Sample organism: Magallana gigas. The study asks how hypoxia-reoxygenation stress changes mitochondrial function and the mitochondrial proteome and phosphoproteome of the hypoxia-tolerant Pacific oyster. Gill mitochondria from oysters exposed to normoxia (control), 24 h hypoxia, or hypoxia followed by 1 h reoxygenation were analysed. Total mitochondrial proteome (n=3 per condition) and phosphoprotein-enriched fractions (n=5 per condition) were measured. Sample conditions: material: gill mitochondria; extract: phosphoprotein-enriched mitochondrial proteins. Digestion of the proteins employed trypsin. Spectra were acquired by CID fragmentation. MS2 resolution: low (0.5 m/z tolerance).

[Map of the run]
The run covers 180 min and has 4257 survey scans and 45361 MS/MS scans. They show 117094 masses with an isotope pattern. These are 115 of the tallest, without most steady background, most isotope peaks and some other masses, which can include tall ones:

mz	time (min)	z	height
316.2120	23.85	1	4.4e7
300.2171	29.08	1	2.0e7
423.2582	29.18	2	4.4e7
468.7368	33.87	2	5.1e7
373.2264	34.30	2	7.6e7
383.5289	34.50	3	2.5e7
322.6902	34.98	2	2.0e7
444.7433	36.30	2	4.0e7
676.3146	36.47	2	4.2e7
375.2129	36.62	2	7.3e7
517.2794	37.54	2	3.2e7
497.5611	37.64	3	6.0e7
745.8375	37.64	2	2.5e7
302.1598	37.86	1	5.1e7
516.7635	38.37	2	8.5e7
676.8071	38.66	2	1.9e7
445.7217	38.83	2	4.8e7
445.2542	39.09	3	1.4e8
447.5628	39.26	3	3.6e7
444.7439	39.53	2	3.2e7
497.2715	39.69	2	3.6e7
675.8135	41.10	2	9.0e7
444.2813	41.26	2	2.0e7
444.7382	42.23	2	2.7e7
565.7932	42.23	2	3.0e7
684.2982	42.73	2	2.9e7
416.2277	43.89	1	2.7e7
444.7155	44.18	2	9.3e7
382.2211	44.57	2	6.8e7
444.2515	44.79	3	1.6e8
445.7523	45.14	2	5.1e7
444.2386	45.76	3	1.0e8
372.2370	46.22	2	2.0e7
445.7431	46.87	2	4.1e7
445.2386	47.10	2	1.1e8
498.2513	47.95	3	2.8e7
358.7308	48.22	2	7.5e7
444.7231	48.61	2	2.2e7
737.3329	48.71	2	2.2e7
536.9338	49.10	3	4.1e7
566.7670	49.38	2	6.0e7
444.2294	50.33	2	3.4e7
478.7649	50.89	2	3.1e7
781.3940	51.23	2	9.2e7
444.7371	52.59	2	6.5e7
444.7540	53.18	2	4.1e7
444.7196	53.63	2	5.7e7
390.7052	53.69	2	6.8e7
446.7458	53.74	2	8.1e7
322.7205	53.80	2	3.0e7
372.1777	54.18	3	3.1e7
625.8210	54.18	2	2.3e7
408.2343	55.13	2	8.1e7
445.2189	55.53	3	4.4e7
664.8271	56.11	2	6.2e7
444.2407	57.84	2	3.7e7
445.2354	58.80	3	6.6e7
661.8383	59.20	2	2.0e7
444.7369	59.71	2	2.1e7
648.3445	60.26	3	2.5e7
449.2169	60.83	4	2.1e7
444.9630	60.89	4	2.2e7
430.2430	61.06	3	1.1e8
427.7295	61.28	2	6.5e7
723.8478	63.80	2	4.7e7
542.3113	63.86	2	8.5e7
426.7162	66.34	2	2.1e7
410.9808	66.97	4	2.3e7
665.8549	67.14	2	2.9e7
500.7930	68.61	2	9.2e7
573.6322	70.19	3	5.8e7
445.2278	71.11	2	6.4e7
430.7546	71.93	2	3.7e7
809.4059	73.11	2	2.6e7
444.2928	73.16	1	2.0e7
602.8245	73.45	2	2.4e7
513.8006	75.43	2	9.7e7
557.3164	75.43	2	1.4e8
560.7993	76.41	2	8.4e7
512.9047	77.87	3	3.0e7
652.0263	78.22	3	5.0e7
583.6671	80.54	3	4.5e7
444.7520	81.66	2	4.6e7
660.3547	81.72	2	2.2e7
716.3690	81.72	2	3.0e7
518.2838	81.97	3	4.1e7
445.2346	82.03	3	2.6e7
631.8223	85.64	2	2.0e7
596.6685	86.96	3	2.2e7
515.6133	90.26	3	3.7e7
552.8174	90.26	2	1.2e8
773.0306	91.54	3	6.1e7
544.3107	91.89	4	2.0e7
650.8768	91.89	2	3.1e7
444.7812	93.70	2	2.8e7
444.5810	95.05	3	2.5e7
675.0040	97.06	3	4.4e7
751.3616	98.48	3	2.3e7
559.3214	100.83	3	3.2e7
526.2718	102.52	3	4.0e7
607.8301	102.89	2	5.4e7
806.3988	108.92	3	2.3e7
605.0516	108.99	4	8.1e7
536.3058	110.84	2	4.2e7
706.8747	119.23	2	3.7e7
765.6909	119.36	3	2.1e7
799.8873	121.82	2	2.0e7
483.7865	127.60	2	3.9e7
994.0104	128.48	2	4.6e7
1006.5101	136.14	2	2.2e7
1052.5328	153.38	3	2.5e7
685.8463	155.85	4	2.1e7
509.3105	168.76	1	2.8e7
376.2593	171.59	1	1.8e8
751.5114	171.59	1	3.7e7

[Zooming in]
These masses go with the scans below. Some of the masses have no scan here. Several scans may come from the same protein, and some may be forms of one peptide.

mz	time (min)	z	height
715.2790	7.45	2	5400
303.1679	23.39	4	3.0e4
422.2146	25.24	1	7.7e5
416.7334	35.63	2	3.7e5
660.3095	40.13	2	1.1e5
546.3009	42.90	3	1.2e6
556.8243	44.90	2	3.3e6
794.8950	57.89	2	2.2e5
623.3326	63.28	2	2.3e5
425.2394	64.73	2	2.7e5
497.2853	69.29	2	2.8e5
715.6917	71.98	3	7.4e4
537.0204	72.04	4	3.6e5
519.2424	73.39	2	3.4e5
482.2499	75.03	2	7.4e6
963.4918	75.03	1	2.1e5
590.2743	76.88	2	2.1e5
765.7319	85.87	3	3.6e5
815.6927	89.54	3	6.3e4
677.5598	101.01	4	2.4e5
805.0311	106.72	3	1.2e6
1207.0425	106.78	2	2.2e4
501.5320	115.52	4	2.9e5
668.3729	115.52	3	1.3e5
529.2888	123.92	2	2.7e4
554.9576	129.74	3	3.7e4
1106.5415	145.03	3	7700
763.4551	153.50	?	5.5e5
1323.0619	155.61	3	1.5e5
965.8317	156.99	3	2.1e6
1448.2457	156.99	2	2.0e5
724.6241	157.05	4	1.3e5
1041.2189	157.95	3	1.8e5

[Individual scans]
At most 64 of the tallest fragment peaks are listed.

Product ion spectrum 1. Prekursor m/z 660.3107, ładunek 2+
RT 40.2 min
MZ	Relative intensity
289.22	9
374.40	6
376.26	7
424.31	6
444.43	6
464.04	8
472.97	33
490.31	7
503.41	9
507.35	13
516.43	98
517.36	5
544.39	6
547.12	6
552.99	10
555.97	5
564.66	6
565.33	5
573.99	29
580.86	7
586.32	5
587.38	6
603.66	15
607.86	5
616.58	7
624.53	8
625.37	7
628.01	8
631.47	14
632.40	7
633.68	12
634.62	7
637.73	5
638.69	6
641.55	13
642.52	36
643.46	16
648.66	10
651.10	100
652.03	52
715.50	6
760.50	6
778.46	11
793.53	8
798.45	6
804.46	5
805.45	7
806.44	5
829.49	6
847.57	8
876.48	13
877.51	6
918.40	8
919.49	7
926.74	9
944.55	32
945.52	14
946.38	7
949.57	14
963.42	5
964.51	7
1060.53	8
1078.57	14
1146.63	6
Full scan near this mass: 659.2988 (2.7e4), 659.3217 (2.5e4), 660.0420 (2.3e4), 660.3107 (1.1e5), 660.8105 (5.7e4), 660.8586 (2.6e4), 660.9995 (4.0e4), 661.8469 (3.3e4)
Rank 1: (ac)-MDSPSEKENLK, firm
Protein: Tetratricopeptide repeat protein 1 (CGI_10009454, K1R2U3, Magallana gigas)
Assigned peaks: 374.40: y3, 503.41: y4, 631.47: y5, 760.50: y6, 847.57: y7, 424.31: y7++, 944.55: y8, 472.97: y8++, 516.43: y9++, 1146.63: y10, 573.99: y10++, 289.22: b2, 376.26: b3, 1060.53: b9, 829.49: y7-H2O, 464.04: y8-H2O++, 507.35: y9-H2O++, 651.10: p-H2O++, 632.40: y5 iso1, 945.52: y8 iso1

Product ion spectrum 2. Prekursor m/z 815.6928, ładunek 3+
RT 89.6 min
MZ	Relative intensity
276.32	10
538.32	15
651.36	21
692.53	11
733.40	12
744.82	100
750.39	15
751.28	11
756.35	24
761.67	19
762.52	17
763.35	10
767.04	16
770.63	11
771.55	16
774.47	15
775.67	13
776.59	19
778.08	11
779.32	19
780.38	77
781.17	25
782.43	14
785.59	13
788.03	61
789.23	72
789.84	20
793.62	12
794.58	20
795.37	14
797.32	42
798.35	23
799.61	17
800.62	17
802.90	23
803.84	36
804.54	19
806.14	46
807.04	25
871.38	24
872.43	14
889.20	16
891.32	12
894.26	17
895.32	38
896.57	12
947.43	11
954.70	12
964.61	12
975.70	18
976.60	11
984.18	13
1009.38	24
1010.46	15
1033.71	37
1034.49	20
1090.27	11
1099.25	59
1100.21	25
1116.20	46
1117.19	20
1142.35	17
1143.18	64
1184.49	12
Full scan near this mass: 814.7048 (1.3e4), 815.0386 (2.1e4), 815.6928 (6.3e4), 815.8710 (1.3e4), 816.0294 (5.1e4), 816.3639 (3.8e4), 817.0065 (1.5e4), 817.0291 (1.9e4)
Rank 1: TM(ox)TEAAHIPTFGYNDEIDM(ox)TR, good
Protein: Dihydrolipoamide acetyltransferase component of pyruvate dehydrogenase complex (A0A8W8IKB9, Magallana gigas)
Assigned peaks: 538.32: y4, 651.36: y5, 780.38: y6, 895.32: y7, 1009.38: y8, 788.03: y13++, 984.18: y17++, 1099.25: y19++, 871.38: b8, 954.70: b17++, 872.43: b8 iso1, 1010.46: y8 iso1

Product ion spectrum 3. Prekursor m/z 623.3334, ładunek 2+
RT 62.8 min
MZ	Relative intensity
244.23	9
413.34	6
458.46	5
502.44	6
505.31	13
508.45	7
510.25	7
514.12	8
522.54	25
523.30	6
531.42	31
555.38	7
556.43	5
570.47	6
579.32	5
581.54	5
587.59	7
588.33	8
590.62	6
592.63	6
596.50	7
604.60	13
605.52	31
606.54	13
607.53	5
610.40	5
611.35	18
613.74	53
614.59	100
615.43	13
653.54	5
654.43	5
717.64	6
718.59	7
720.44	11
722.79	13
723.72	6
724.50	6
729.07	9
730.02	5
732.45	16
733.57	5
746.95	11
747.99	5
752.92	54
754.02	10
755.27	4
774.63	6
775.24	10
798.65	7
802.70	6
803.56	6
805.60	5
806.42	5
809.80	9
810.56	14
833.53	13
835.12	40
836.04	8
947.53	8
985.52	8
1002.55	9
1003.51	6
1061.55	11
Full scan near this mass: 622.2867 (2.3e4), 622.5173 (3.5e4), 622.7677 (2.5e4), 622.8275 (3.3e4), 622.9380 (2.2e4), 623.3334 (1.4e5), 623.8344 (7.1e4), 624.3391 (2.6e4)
Rank 1: ALNNTNLGGFPK, firm
Protein: ATP synthase subunit f, mitochondrial (A0A8W8NDX9, Magallana gigas)
Assigned peaks: 244.23: y2, 505.31: y5, 732.45: y7, 833.53: y8, 947.53: y9, 1061.55: y10, 531.42: y10++, 413.34: b4, 1002.55: b10, 522.54: y10-H2O++, 610.40: b6-H2O, 611.35: b6-NH3, 985.52: b10-NH3, 614.59: p-H2O++, 733.57: y7 iso1, 1003.51: b10 iso1

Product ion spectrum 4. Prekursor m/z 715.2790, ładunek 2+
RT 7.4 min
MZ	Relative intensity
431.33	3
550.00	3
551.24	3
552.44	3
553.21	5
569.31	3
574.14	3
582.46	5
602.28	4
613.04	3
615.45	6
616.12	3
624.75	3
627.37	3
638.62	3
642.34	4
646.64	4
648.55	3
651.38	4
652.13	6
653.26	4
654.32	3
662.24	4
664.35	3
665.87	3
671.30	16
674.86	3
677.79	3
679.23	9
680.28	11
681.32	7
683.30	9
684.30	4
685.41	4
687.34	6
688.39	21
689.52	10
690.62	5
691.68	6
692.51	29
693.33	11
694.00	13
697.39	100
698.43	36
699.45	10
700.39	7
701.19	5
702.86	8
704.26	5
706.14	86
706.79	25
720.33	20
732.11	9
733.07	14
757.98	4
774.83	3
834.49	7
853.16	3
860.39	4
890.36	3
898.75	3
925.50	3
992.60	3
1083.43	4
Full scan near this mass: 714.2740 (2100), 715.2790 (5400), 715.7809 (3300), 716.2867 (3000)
Rank 1: unassigned

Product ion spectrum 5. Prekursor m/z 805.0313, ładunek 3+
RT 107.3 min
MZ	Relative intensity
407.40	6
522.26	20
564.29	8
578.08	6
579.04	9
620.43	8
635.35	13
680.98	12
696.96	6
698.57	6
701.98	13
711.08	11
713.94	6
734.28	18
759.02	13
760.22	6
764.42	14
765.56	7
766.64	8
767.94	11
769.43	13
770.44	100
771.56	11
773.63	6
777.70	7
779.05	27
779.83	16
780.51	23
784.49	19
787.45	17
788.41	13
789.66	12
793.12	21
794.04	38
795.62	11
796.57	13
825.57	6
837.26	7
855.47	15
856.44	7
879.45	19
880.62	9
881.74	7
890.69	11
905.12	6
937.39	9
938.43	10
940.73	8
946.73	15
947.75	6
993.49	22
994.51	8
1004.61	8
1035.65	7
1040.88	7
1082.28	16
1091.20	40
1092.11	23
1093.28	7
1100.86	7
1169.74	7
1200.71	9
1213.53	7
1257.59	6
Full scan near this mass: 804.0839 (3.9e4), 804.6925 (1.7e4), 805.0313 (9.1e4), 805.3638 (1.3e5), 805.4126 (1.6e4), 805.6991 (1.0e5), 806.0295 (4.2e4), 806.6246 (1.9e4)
Rank 1: TMTEAAHIPTFGYNDEIDMTR, firm
Protein: Dihydrolipoamide acetyltransferase component of pyruvate dehydrogenase complex (A0A8W8IKB9, Magallana gigas)
Assigned peaks: 407.40: y3, 522.26: y4, 635.35: y5, 764.42: y6, 879.45: y7, 993.49: y8, 579.04: y9++, 1213.53: y10, 680.98: y11++, 905.12: y15++, 940.73: y16++, 1091.20: y19++, 855.47: b8, 1200.71: b11, 1257.59: b12, 711.08: b13++, 767.94: b14++, 825.57: b15++, 946.73: b17++, 620.43: b12-H2O++, 701.98: b13-H2O++, 759.02: b14-H2O++, 765.56: y6 iso1, 856.44: b8 iso1, 880.62: y7 iso1, 994.51: y8 iso1

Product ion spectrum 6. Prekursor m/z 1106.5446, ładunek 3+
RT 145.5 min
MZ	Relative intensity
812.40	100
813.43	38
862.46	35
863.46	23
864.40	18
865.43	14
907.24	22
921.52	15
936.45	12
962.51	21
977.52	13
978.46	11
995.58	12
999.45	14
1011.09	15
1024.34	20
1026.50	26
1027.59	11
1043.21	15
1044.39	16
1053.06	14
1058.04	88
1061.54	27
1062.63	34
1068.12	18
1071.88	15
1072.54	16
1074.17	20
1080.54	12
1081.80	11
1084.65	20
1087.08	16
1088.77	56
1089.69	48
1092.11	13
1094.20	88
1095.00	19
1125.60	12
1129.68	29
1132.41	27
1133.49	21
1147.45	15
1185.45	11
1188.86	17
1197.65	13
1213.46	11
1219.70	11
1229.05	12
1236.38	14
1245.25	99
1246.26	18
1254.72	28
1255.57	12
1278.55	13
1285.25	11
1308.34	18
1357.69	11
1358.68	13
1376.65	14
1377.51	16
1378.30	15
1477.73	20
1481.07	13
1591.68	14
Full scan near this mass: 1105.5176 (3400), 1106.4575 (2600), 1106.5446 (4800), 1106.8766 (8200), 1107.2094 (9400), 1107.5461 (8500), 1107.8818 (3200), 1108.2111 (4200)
Rank 1: no confident match

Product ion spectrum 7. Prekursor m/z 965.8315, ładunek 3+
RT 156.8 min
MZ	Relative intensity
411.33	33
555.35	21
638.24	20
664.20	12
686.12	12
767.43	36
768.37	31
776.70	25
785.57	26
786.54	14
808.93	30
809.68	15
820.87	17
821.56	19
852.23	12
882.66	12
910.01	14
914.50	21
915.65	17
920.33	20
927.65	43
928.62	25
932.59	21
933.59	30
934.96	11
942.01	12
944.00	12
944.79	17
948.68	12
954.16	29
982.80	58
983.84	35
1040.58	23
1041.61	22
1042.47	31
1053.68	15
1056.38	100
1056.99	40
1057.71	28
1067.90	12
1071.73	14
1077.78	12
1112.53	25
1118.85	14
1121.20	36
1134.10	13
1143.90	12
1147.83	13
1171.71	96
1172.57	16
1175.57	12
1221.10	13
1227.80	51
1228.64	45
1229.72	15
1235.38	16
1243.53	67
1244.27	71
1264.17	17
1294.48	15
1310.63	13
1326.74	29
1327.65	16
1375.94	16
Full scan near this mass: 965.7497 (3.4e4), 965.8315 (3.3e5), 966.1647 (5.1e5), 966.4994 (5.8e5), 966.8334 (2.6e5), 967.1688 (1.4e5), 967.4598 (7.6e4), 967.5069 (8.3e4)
Rank 1: AVSLALTEFPILNSIVDANC(cam)ENITYK, firm
Protein: Dihydrolipoamide acetyltransferase component of pyruvate dehydrogenase complex (A0A8W8IKB9, Magallana gigas)
Assigned peaks: 411.33: y3, 767.43: y6, 927.65: y7, 1112.53: y9, 1326.74: y11, 664.20: y11++, 820.87: y14++, 982.80: y17++, 1056.38: y18++, 555.35: b6, 932.59: b9, 1243.53: b23++, 776.70: b15-H2O++, 785.57: b8 or b15++, 1227.80: y21++ or y10, 928.62: y7 iso1, 1327.65: y11 iso1

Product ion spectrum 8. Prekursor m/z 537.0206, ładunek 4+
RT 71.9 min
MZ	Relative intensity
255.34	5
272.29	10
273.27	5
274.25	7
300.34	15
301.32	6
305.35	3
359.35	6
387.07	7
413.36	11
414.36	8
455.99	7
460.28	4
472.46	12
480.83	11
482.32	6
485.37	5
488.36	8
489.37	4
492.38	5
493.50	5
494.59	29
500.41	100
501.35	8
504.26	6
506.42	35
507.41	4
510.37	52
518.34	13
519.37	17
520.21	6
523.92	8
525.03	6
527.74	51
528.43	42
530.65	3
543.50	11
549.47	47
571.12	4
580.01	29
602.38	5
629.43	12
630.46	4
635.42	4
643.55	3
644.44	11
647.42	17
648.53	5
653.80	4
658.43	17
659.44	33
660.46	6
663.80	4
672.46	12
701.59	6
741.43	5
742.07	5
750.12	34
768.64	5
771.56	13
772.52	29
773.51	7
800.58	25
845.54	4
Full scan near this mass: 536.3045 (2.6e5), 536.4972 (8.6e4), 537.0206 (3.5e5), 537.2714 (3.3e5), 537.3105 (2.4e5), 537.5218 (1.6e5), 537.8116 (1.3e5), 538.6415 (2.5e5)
Rank 1: VGTEIFPNEFTSADGKPAHK, firm
Protein: Beta-ureidopropionase (A0A8W8JXS5, Magallana gigas)
Assigned peaks: 506.42: y10++, 580.01: y11++, 644.44: y12++, 701.59: y13++, 750.12: y14++, 549.47: y15+++, 500.41: b5, 647.42: b6, 482.32: b5-H2O, 629.43: b6-H2O, 501.35: b5 iso1, 630.46: b6-H2O iso1, 648.53: b6 iso1

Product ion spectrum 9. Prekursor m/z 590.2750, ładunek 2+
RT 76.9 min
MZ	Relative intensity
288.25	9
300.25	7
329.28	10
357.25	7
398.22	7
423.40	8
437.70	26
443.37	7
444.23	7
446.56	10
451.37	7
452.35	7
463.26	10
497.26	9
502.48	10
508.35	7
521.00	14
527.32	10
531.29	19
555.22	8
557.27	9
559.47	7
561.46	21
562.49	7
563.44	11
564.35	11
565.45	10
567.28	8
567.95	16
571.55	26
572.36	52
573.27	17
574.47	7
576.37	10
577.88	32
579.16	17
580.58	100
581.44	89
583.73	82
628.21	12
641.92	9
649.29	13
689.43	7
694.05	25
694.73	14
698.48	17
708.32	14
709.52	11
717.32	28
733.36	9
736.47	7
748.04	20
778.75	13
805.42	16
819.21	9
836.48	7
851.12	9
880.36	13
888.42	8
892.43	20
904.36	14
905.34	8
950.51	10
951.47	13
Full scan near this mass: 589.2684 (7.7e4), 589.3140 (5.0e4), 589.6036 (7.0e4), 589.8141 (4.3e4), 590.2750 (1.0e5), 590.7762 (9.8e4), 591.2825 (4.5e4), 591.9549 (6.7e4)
Rank 1: GELYWSDPGR, firm
Protein: EGF-like domain-containing protein (A0A8W8IU15, Magallana gigas)
Assigned peaks: 329.28: y3, 444.23: y4, 531.29: y5, 717.32: y6, 880.36: y7, 497.26: y8++, 300.25: b3, 463.26: b4, 649.29: b5, 736.47: b6

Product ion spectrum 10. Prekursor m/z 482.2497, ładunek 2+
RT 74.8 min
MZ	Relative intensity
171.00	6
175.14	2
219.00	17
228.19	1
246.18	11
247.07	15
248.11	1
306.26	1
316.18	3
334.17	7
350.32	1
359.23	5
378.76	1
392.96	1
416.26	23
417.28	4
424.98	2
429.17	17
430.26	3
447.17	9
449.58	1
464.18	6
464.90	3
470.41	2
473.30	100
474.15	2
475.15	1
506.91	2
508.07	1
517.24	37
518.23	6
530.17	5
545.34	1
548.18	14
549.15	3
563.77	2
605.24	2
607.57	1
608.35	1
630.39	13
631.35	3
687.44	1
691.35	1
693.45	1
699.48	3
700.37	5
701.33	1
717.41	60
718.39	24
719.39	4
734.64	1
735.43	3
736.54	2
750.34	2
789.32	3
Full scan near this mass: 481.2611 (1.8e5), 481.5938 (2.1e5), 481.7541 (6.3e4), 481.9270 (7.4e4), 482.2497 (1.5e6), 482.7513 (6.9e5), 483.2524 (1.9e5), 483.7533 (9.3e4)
Rank 1: DMSLTGIAR, firm
Protein: ATP synthase subunit f, mitochondrial (A0A8W8NDX9, Magallana gigas)
Assigned peaks: 175.14: y1, 246.18: y2, 359.23: y3, 416.26: y4, 517.24: y5, 630.39: y6, 717.41: y7, 424.98: y8++, 247.07: b2, 334.17: b3, 447.17: b4, 548.18: b5, 605.24: b6, 789.32: b8, 699.48: y7-H2O, 316.18: b3-H2O, 429.17: b4-H2O, 530.17: b5-H2O, 219.00: a2, 473.30: p-H2O++, 417.28: y4 iso1, 430.26: b4-H2O iso1, 518.23: y5 iso1, 549.15: b5 iso1, 631.35: y6 iso1

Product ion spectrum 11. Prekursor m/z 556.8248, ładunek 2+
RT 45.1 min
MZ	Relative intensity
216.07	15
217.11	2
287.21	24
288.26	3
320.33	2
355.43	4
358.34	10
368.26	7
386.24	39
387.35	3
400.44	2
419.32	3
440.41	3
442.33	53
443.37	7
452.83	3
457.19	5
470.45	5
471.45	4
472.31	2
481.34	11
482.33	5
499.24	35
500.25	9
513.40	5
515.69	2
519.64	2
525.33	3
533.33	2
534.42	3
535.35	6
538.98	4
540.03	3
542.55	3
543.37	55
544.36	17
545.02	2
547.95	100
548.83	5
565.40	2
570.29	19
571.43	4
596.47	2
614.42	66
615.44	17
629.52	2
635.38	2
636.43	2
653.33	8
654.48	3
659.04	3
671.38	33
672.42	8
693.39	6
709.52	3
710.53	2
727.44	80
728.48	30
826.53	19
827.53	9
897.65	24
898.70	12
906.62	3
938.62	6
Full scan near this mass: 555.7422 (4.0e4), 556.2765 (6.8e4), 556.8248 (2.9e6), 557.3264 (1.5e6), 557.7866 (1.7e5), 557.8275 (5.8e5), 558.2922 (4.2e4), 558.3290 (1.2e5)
Rank 1: SQAVLATPAVR, firm
Protein: Dihydrolipoamide acetyltransferase component of pyruvate dehydrogenase complex (A0A8W8IKB9, Magallana gigas)
Assigned peaks: 442.33: y4, 543.37: y5, 614.42: y6, 727.44: y7, 826.53: y8, 897.65: y9, 513.40: y10++, 216.07: b2, 287.21: b3, 386.24: b4, 499.24: b5, 570.29: b6, 671.38: b7, 938.62: b10, 525.33: y5-H2O, 596.47: y6-H2O, 709.52: y7-H2O, 368.26: b4-H2O, 481.34: b5-H2O, 653.33: b7-H2O, 358.34: a4, 547.95: p-H2O++, 387.35: b4 iso1, 443.37: y4 iso1, 500.25: b5 iso1, 544.36: y5 iso1, 571.43: b6 iso1, 615.44: y6 iso1, 672.42: b7 iso1, 728.48: y7 iso1, 827.53: y8 iso1, 898.70: y9 iso1

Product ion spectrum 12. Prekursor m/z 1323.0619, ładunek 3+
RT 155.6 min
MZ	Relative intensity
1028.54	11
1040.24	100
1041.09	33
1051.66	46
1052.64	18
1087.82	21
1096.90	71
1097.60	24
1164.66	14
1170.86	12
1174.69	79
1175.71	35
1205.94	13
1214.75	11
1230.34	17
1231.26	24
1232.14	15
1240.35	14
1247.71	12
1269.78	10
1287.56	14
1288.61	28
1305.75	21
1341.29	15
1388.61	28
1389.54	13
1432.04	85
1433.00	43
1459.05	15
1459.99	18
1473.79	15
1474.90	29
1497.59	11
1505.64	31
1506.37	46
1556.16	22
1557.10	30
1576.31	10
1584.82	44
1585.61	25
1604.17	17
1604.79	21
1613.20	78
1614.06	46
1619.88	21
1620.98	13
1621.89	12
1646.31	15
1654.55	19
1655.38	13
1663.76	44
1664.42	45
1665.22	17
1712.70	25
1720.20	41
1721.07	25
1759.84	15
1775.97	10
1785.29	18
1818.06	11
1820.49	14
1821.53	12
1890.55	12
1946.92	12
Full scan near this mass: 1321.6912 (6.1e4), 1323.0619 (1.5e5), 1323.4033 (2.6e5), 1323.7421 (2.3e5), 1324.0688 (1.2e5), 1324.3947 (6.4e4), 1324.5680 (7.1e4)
Rank 1: LTNAELTGGTFSLSNIGVIGGTYARPVILPPEVAIGALGK, good
Protein: Dihydrolipoamide acetyltransferase component of pyruvate dehydrogenase complex (A0A8W8IKB9, Magallana gigas)
Assigned peaks: 1051.66: y11, 1164.66: y12, 1473.79: y15, 1040.24: y21++, 1096.90: y22++, 1174.69: y24++, 1231.26: y25++, 1388.61: y28++, 1432.04: y29++, 1505.64: y30++, 1584.82: y32++, 1613.20: y33++, 1663.76: y34++, 1720.20: y35++, 1820.49: y37++, 1305.75: b13, 1619.88: b16, 1775.97: b18, 1247.71: b25++, 1459.05: b29++, 1288.61: b13-NH3 or y26++, 1556.16: y31++ or b31++, 1620.98: b16 iso1

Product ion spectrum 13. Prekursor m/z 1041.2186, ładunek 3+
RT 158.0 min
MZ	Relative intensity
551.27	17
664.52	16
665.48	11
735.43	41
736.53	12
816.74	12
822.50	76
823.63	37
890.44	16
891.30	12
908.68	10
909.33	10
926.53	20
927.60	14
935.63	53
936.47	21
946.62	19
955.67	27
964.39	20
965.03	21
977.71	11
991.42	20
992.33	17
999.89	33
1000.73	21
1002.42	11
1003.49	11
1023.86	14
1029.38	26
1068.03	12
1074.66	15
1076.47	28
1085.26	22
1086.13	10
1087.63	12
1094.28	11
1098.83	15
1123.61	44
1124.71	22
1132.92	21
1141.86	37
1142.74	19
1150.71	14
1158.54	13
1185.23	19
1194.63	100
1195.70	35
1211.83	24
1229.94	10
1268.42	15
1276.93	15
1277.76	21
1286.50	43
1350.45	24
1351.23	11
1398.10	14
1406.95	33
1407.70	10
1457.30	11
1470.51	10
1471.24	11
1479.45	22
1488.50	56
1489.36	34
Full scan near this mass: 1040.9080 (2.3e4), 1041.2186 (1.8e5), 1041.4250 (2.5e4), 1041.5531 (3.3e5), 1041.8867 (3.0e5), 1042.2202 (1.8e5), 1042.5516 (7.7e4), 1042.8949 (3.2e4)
Rank 1: LQNIEDNVPDKNVFSTIASTISALQLYK, firm
Protein: Prolyl 4-hydroxylase subunit alpha-1 (A0A8W8L411, Magallana gigas)
Assigned peaks: 551.27: y4, 664.52: y5, 735.43: y6, 822.50: y7, 935.63: y8, 1123.61: y10, 1194.63: y11, 1098.83: y20++, 926.53: b8, 964.39: b17++, 999.89: b18++, 1094.28: b20++, 1150.71: b21++, 1229.94: b23++, 1286.50: b24++, 1350.45: b25++, 1406.95: b26++, 1488.50: b27++, 1185.23: b22-H2O++, 736.53: y6 iso1, 823.63: y7 iso1, 927.60: b8 iso1, 936.47: y8 iso1, 1124.71: y10 iso1, 1195.70: y11 iso1

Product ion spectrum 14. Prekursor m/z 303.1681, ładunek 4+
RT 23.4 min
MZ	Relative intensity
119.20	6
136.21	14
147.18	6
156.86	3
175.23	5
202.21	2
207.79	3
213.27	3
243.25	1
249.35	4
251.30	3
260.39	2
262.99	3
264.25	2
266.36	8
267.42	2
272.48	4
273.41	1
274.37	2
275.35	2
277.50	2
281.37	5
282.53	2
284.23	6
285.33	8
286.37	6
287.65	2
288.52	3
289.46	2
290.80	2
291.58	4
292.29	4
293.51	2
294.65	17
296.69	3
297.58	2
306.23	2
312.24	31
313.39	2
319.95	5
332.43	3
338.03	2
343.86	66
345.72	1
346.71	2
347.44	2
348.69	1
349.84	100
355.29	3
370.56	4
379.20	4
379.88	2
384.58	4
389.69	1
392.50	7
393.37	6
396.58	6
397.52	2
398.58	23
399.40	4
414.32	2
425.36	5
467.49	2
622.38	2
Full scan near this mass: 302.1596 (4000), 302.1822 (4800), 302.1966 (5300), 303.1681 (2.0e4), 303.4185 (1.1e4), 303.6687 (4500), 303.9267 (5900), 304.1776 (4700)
Rank 1: YIHSANVLHR, good; else YIHSANVIHR, speculative
Mass alone cannot separate the I and L versions.
Protein: Mitogen-activated protein kinase (A0A8W8KIC5, Magallana gigas)
Assigned peaks, taking the likeliest candidate: 175.23: y1, 312.24: y2, 425.36: y3, 398.58: y7++, 349.84: y9+++, 414.32: b3, 343.86: b6++, 136.21: Y immonium

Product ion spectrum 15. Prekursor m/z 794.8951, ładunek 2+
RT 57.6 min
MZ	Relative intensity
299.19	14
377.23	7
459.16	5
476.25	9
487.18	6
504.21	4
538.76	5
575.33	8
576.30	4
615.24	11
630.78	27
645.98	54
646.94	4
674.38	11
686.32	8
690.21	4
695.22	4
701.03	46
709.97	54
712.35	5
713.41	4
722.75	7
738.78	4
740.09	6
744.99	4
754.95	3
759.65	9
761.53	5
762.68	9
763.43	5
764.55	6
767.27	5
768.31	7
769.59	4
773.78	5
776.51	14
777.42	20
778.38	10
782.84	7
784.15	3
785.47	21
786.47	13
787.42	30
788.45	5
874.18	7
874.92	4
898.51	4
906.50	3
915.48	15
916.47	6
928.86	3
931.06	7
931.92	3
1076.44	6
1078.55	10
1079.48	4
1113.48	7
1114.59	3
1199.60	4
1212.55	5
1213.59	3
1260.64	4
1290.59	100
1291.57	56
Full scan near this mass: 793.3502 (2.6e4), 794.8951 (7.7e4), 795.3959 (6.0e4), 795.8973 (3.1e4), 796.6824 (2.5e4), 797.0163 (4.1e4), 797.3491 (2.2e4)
Rank 1: AVQPDYQPDVVTEK, firm
Protein: Beta-ureidopropionase (A0A8W8JXS5, Magallana gigas)
Assigned peaks: 377.23: y3, 476.25: y4, 575.33: y5, 787.42: y7, 915.48: y8, 1078.55: y9, 1290.59: y11, 645.98: y11++, 709.97: y12++, 759.65: y13++, 299.19: b3, 674.38: b6, 1113.48: b10, 1212.55: b11, 459.16: y4-NH3, 898.51: y8-NH3, 701.03: y12-H2O++, 576.30: y5 iso1, 788.45: y7 iso1, 916.47: y8 iso1, 1079.48: y9 iso1, 1114.59: b10 iso1, 1213.59: b11 iso1, 1291.57: y11 iso1

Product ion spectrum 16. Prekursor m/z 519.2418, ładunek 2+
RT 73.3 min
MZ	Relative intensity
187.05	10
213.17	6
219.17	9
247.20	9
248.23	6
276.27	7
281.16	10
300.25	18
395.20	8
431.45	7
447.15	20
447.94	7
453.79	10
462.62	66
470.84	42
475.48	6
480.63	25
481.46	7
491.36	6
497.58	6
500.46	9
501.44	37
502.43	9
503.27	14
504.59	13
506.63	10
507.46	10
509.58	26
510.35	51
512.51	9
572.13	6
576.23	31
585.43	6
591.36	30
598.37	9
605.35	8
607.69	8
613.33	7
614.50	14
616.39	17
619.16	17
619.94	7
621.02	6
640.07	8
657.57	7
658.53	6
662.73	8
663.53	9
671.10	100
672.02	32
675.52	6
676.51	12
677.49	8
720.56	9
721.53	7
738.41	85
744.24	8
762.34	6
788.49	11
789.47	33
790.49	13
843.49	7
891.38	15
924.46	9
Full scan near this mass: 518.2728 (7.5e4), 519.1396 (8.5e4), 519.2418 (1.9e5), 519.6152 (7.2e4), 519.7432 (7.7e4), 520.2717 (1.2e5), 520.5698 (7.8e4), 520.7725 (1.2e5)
Rank 1: (ac)-AGEFESVEK, firm
Protein: Beta-ureidopropionase (A0A8W8JXS5, Magallana gigas)
Assigned peaks: 276.27: y2, 591.36: y5, 738.41: y6, 924.46: y8, 462.62: y8++, 300.25: b3, 447.15: b4, 576.23: b5, 762.34: b7, 891.38: b8, 510.35: p-H2O++

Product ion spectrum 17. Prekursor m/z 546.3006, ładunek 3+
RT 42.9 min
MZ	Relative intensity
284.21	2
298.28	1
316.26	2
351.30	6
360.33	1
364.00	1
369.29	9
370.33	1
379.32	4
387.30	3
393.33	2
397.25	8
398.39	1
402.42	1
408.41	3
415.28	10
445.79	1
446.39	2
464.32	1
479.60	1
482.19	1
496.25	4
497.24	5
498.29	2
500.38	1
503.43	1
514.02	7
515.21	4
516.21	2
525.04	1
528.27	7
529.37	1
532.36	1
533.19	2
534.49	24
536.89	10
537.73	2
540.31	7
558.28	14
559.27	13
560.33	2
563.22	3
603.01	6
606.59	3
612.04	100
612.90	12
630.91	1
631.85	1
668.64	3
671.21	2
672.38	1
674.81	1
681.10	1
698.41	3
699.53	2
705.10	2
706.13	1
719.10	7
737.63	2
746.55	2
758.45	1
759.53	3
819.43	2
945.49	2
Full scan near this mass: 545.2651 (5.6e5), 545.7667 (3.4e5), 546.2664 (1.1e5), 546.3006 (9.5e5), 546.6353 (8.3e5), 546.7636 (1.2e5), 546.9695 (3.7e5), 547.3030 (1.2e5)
Rank 1: EATIPVGKDHTEVIK, good
Protein: Dihydrolipoamide acetyltransferase component of pyruvate dehydrogenase complex (A0A8W8IKB9, Magallana gigas)
Assigned peaks: 514.02: y9++, 563.22: y10++, 612.04: y11++, 408.41: y11+++, 719.10: y13++, 415.28: b4, 397.25: b4-H2O, 398.39: b4-H2O iso1

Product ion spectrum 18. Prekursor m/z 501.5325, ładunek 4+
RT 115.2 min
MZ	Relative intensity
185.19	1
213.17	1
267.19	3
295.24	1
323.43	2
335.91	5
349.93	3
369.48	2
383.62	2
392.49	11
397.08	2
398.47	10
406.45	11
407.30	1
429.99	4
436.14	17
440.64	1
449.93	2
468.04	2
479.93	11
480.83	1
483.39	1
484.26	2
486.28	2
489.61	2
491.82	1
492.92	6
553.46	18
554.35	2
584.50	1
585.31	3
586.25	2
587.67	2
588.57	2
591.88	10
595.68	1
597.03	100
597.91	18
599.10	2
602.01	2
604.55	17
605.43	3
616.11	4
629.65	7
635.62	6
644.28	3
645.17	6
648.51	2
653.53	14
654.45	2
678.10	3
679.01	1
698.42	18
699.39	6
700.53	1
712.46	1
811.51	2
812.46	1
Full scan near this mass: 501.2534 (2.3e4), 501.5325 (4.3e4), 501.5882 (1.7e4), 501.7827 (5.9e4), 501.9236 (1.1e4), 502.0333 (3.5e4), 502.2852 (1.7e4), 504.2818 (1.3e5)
Rank 1: VLKEDILSFIKDQETPK, firm
Protein: Dihydrolipoamide acetyltransferase component of pyruvate dehydrogenase complex (A0A8W8IKB9, Magallana gigas)
Assigned peaks: 479.93: y8++, 553.46: y9++, 369.48: y9+++, 597.03: y10++, 398.47: y10+++, 653.53: y11++, 436.14: y11+++, 698.42: b6, 349.93: b6++, 811.51: b7, 406.45: b7++, 812.46: b7 iso1

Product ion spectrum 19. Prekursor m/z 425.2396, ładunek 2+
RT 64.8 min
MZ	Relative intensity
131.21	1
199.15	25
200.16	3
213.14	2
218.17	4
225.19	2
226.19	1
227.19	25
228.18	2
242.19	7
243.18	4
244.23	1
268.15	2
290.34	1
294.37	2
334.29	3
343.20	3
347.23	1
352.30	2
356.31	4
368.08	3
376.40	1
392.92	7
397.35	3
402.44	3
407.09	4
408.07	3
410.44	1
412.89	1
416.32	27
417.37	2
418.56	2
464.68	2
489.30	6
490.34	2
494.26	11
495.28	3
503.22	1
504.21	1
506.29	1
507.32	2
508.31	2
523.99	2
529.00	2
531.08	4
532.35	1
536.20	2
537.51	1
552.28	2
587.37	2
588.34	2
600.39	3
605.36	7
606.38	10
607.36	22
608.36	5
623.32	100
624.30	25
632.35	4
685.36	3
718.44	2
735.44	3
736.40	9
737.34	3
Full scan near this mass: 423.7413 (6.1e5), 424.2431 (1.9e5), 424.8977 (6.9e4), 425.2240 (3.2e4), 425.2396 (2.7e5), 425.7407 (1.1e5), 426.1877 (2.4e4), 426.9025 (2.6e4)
Rank 1: LLEFEAK, firm
Protein: t-SNARE coiled-coil homology domain-containing protein (A0A8W8MXW7, Magallana gigas)
Assigned peaks: 218.17: y2, 494.26: y4, 623.32: y5, 736.40: y6, 227.19: b2, 356.31: b3, 632.35: b5, 605.36: y5-H2O, 606.38: y5-NH3, 685.36: b6-H2O, 199.15: a2, 416.32: p-H2O++, 495.28: y4 iso1, 624.30: y5 iso1, 737.34: y6 iso1

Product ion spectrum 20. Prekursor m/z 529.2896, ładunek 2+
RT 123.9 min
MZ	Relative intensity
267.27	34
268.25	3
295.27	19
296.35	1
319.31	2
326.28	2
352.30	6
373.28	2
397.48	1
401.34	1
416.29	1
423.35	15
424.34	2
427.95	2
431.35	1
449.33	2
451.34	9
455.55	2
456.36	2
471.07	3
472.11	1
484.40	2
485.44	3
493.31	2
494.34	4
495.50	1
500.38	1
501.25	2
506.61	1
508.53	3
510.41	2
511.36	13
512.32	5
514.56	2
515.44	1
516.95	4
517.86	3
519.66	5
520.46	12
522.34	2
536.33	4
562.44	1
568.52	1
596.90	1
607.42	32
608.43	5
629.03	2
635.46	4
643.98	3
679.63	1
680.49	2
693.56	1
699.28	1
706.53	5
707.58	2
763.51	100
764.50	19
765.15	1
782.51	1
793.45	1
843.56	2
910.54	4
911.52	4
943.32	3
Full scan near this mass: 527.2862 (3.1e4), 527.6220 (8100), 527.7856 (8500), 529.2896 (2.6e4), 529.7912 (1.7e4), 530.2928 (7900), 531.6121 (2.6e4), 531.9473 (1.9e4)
Rank 1: FFGVALFEK, firm
Protein: EGF-like domain-containing protein (A0A8W8IU15, Magallana gigas)
Assigned peaks: 423.35: y3, 536.33: y4, 607.42: y5, 706.53: y6, 763.51: y7, 910.54: y8, 295.27: b2, 352.30: b3, 451.34: b4, 635.46: b6, 911.52: b8, 267.27: a2, 494.34: a5, 520.46: p-H2O++, 424.34: y3 iso1, 608.43: y5 iso1, 707.58: y6 iso1

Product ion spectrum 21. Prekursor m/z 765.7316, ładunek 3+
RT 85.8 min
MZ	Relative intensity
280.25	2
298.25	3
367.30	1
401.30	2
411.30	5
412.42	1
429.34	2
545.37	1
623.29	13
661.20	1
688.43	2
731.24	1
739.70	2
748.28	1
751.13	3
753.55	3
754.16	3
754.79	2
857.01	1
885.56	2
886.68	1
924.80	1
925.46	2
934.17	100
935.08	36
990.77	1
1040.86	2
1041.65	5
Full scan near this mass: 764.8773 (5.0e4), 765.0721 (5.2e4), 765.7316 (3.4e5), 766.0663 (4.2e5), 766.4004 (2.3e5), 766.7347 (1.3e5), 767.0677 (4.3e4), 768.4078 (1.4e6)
Rank 1: ITTIPGPDPTTKEDGNLADIAR, good
Protein: Cytochrome P450 20A1 (A0A8W8ME99, Magallana gigas)
Assigned peaks: 751.13: y14++, 885.56: y17++, 934.17: y18++, 623.29: y18+++, 1040.86: y20++, 429.34: b4, 298.25: b3-H2O, 411.30: b4-H2O, 753.55: b15-H2O++, 412.42: b4-H2O iso1

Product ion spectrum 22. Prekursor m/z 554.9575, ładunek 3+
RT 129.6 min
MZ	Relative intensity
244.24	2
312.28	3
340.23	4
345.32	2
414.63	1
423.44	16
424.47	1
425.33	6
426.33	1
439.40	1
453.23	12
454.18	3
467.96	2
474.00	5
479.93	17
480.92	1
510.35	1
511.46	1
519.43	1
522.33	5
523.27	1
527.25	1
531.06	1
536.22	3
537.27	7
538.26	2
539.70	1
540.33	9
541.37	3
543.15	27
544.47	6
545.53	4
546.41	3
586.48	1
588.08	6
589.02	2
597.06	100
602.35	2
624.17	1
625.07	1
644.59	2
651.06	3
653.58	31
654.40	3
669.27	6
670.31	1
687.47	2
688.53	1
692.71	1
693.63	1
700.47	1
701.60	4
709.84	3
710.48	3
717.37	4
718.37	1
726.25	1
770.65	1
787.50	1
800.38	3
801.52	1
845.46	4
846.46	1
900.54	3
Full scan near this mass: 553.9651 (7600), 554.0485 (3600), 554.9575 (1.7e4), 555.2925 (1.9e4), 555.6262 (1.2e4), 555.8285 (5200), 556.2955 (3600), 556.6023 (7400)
Against scan 18, the neutral mass is about 340.25 Da lighter. Recurring here: that scan's y8++, y10++ and y11++.
Rank 1: EDILSFIKDQETPK, firm
Protein: Dihydrolipoamide acetyltransferase component of pyruvate dehydrogenase complex (A0A8W8IKB9, Magallana gigas)
Assigned peaks: 345.32: y3, 717.37: y6, 845.46: y7, 423.44: y7++, 479.93: y8++, 597.06: y10++, 653.58: y11++, 709.84: y12++, 340.23: b3-H2O, 453.23: b4-H2O, 540.33: b5-H2O, 454.18: b4-H2O iso1, 541.37: b5-H2O iso1, 718.37: y6 iso1, 846.46: y7 iso1

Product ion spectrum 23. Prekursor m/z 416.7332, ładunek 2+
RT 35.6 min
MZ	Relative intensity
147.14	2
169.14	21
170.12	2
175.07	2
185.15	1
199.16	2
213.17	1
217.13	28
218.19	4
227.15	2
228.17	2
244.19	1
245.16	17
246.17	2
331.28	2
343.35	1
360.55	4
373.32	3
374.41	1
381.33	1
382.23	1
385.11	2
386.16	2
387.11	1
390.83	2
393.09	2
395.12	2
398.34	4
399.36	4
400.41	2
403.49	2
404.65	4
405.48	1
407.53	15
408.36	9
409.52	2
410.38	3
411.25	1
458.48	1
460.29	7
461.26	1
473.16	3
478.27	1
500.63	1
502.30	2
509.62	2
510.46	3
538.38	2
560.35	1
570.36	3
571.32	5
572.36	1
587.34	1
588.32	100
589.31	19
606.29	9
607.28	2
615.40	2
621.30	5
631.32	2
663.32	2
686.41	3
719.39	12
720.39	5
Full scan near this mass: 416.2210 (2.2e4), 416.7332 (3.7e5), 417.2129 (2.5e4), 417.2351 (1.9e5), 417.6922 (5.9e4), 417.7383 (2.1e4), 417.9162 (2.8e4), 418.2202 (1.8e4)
Rank 1: LMQELAK, firm
Protein: Beta-ureidopropionase (A0A8W8JXS5, Magallana gigas)
Assigned peaks: 218.19: y2, 331.28: y3, 460.29: y4, 588.32: y5, 719.39: y6, 245.16: b2, 373.32: b3, 502.30: b4, 615.40: b5, 686.41: b6, 570.36: y5-H2O, 571.32: y5-NH3, 227.15: b2-H2O, 217.13: a2, 407.53: p-H2O++, 461.26: y4 iso1, 572.36: y5-NH3 iso1, 589.31: y5 iso1, 720.39: y6 iso1

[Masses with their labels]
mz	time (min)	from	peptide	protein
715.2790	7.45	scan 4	not assigned	-
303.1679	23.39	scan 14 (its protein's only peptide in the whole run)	YIHSANVLHR	Mitogen-activated protein kinase (A0A8W8KIC5) (rests on one peptide)
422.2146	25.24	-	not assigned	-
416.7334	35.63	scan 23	LMQELAK	Beta-ureidopropionase (A0A8W8JXS5)
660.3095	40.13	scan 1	(ac)-MDSPSEKENLK	Tetratricopeptide repeat protein 1 (K1R2U3)
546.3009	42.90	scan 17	EATIPVGKDHTEVIK	Dihydrolipoamide acetyltransferase component of pyruvate dehydrogenase complex (A0A8W8IKB9)
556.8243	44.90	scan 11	SQAVLATPAVR	Dihydrolipoamide acetyltransferase component of pyruvate dehydrogenase complex (A0A8W8IKB9)
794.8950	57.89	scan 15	AVQPDYQPDVVTEK	Beta-ureidopropionase (A0A8W8JXS5)
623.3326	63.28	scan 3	ALNNTNLGGFPK	ATP synthase subunit f, mitochondrial (A0A8W8NDX9)
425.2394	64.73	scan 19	LLEFEAK	t-SNARE coiled-coil homology domain-containing protein (A0A8W8MXW7)
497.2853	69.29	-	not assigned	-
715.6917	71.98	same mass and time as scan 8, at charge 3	VGTEIFPNEFTSADGKPAHK	Beta-ureidopropionase (A0A8W8JXS5)
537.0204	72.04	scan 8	VGTEIFPNEFTSADGKPAHK	Beta-ureidopropionase (A0A8W8JXS5)
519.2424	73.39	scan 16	(ac)-AGEFESVEK	Beta-ureidopropionase (A0A8W8JXS5)
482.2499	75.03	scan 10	DMSLTGIAR	ATP synthase subunit f, mitochondrial (A0A8W8NDX9)
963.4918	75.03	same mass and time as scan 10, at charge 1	DMSLTGIAR	ATP synthase subunit f, mitochondrial (A0A8W8NDX9)
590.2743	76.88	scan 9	GELYWSDPGR	EGF-like domain-containing protein (A0A8W8IU15)
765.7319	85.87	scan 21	ITTIPGPDPTTKEDGNLADIAR	Cytochrome P450 20A1 (A0A8W8ME99)
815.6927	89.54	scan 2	TM(ox)TEAAHIPTFGYNDEIDM(ox)TR	Dihydrolipoamide acetyltransferase component of pyruvate dehydrogenase complex (A0A8W8IKB9)
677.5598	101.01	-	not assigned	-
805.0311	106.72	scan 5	TMTEAAHIPTFGYNDEIDMTR	Dihydrolipoamide acetyltransferase component of pyruvate dehydrogenase complex (A0A8W8IKB9)
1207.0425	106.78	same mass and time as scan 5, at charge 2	TMTEAAHIPTFGYNDEIDMTR	Dihydrolipoamide acetyltransferase component of pyruvate dehydrogenase complex (A0A8W8IKB9)
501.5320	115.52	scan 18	VLKEDILSFIKDQETPK	Dihydrolipoamide acetyltransferase component of pyruvate dehydrogenase complex (A0A8W8IKB9)
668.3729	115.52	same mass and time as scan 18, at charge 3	VLKEDILSFIKDQETPK	Dihydrolipoamide acetyltransferase component of pyruvate dehydrogenase complex (A0A8W8IKB9)
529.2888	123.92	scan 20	FFGVALFEK	EGF-like domain-containing protein (A0A8W8IU15)
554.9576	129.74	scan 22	EDILSFIKDQETPK	Dihydrolipoamide acetyltransferase component of pyruvate dehydrogenase complex (A0A8W8IKB9)
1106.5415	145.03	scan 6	not assigned	-
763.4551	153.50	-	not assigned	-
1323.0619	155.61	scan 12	LTNAELTGGTFSLSNIGVIGGTYARPVILPPEVAIGALGK	Dihydrolipoamide acetyltransferase component of pyruvate dehydrogenase complex (A0A8W8IKB9)
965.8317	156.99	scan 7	AVSLALTEFPILNSIVDANC(cam)ENITYK	Dihydrolipoamide acetyltransferase component of pyruvate dehydrogenase complex (A0A8W8IKB9)
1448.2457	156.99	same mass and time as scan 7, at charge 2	AVSLALTEFPILNSIVDANC(cam)ENITYK	Dihydrolipoamide acetyltransferase component of pyruvate dehydrogenase complex (A0A8W8IKB9)
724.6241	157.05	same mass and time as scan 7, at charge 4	AVSLALTEFPILNSIVDANC(cam)ENITYK	Dihydrolipoamide acetyltransferase component of pyruvate dehydrogenase complex (A0A8W8IKB9)
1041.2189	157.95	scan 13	LQNIEDNVPDKNVFSTIASTISALQLYK	Prolyl 4-hydroxylase subunit alpha-1 (A0A8W8L411)

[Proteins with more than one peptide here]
- Scans 2, 5, 7, 11, 12, 17, 18 and 22: 7 peptides of Dihydrolipoamide acetyltransferase component of pyruvate dehydrogenase complex (A0A8W8IKB9, Magallana gigas). These scans cover residues 168-178, 200-216, 250-264, 273-293, 321-346 and 393-432 of its 489 residues.
- Scans 3 and 10: 2 peptides of ATP synthase subunit f, mitochondrial (A0A8W8NDX9, Magallana gigas). These scans cover residues 4-15 and 54-62 of its 114 residues.
- Scans 8, 15, 16 and 23: 4 peptides of Beta-ureidopropionase (A0A8W8JXS5, Magallana gigas). These scans cover residues 2-10, 149-155, 288-307 and 371-384 of its 384 residues.
- Scans 9 and 20: 2 peptides of EGF-like domain-containing protein (A0A8W8IU15, Magallana gigas). These scans cover residues 251-259 and 487-496 of its 1091 residues.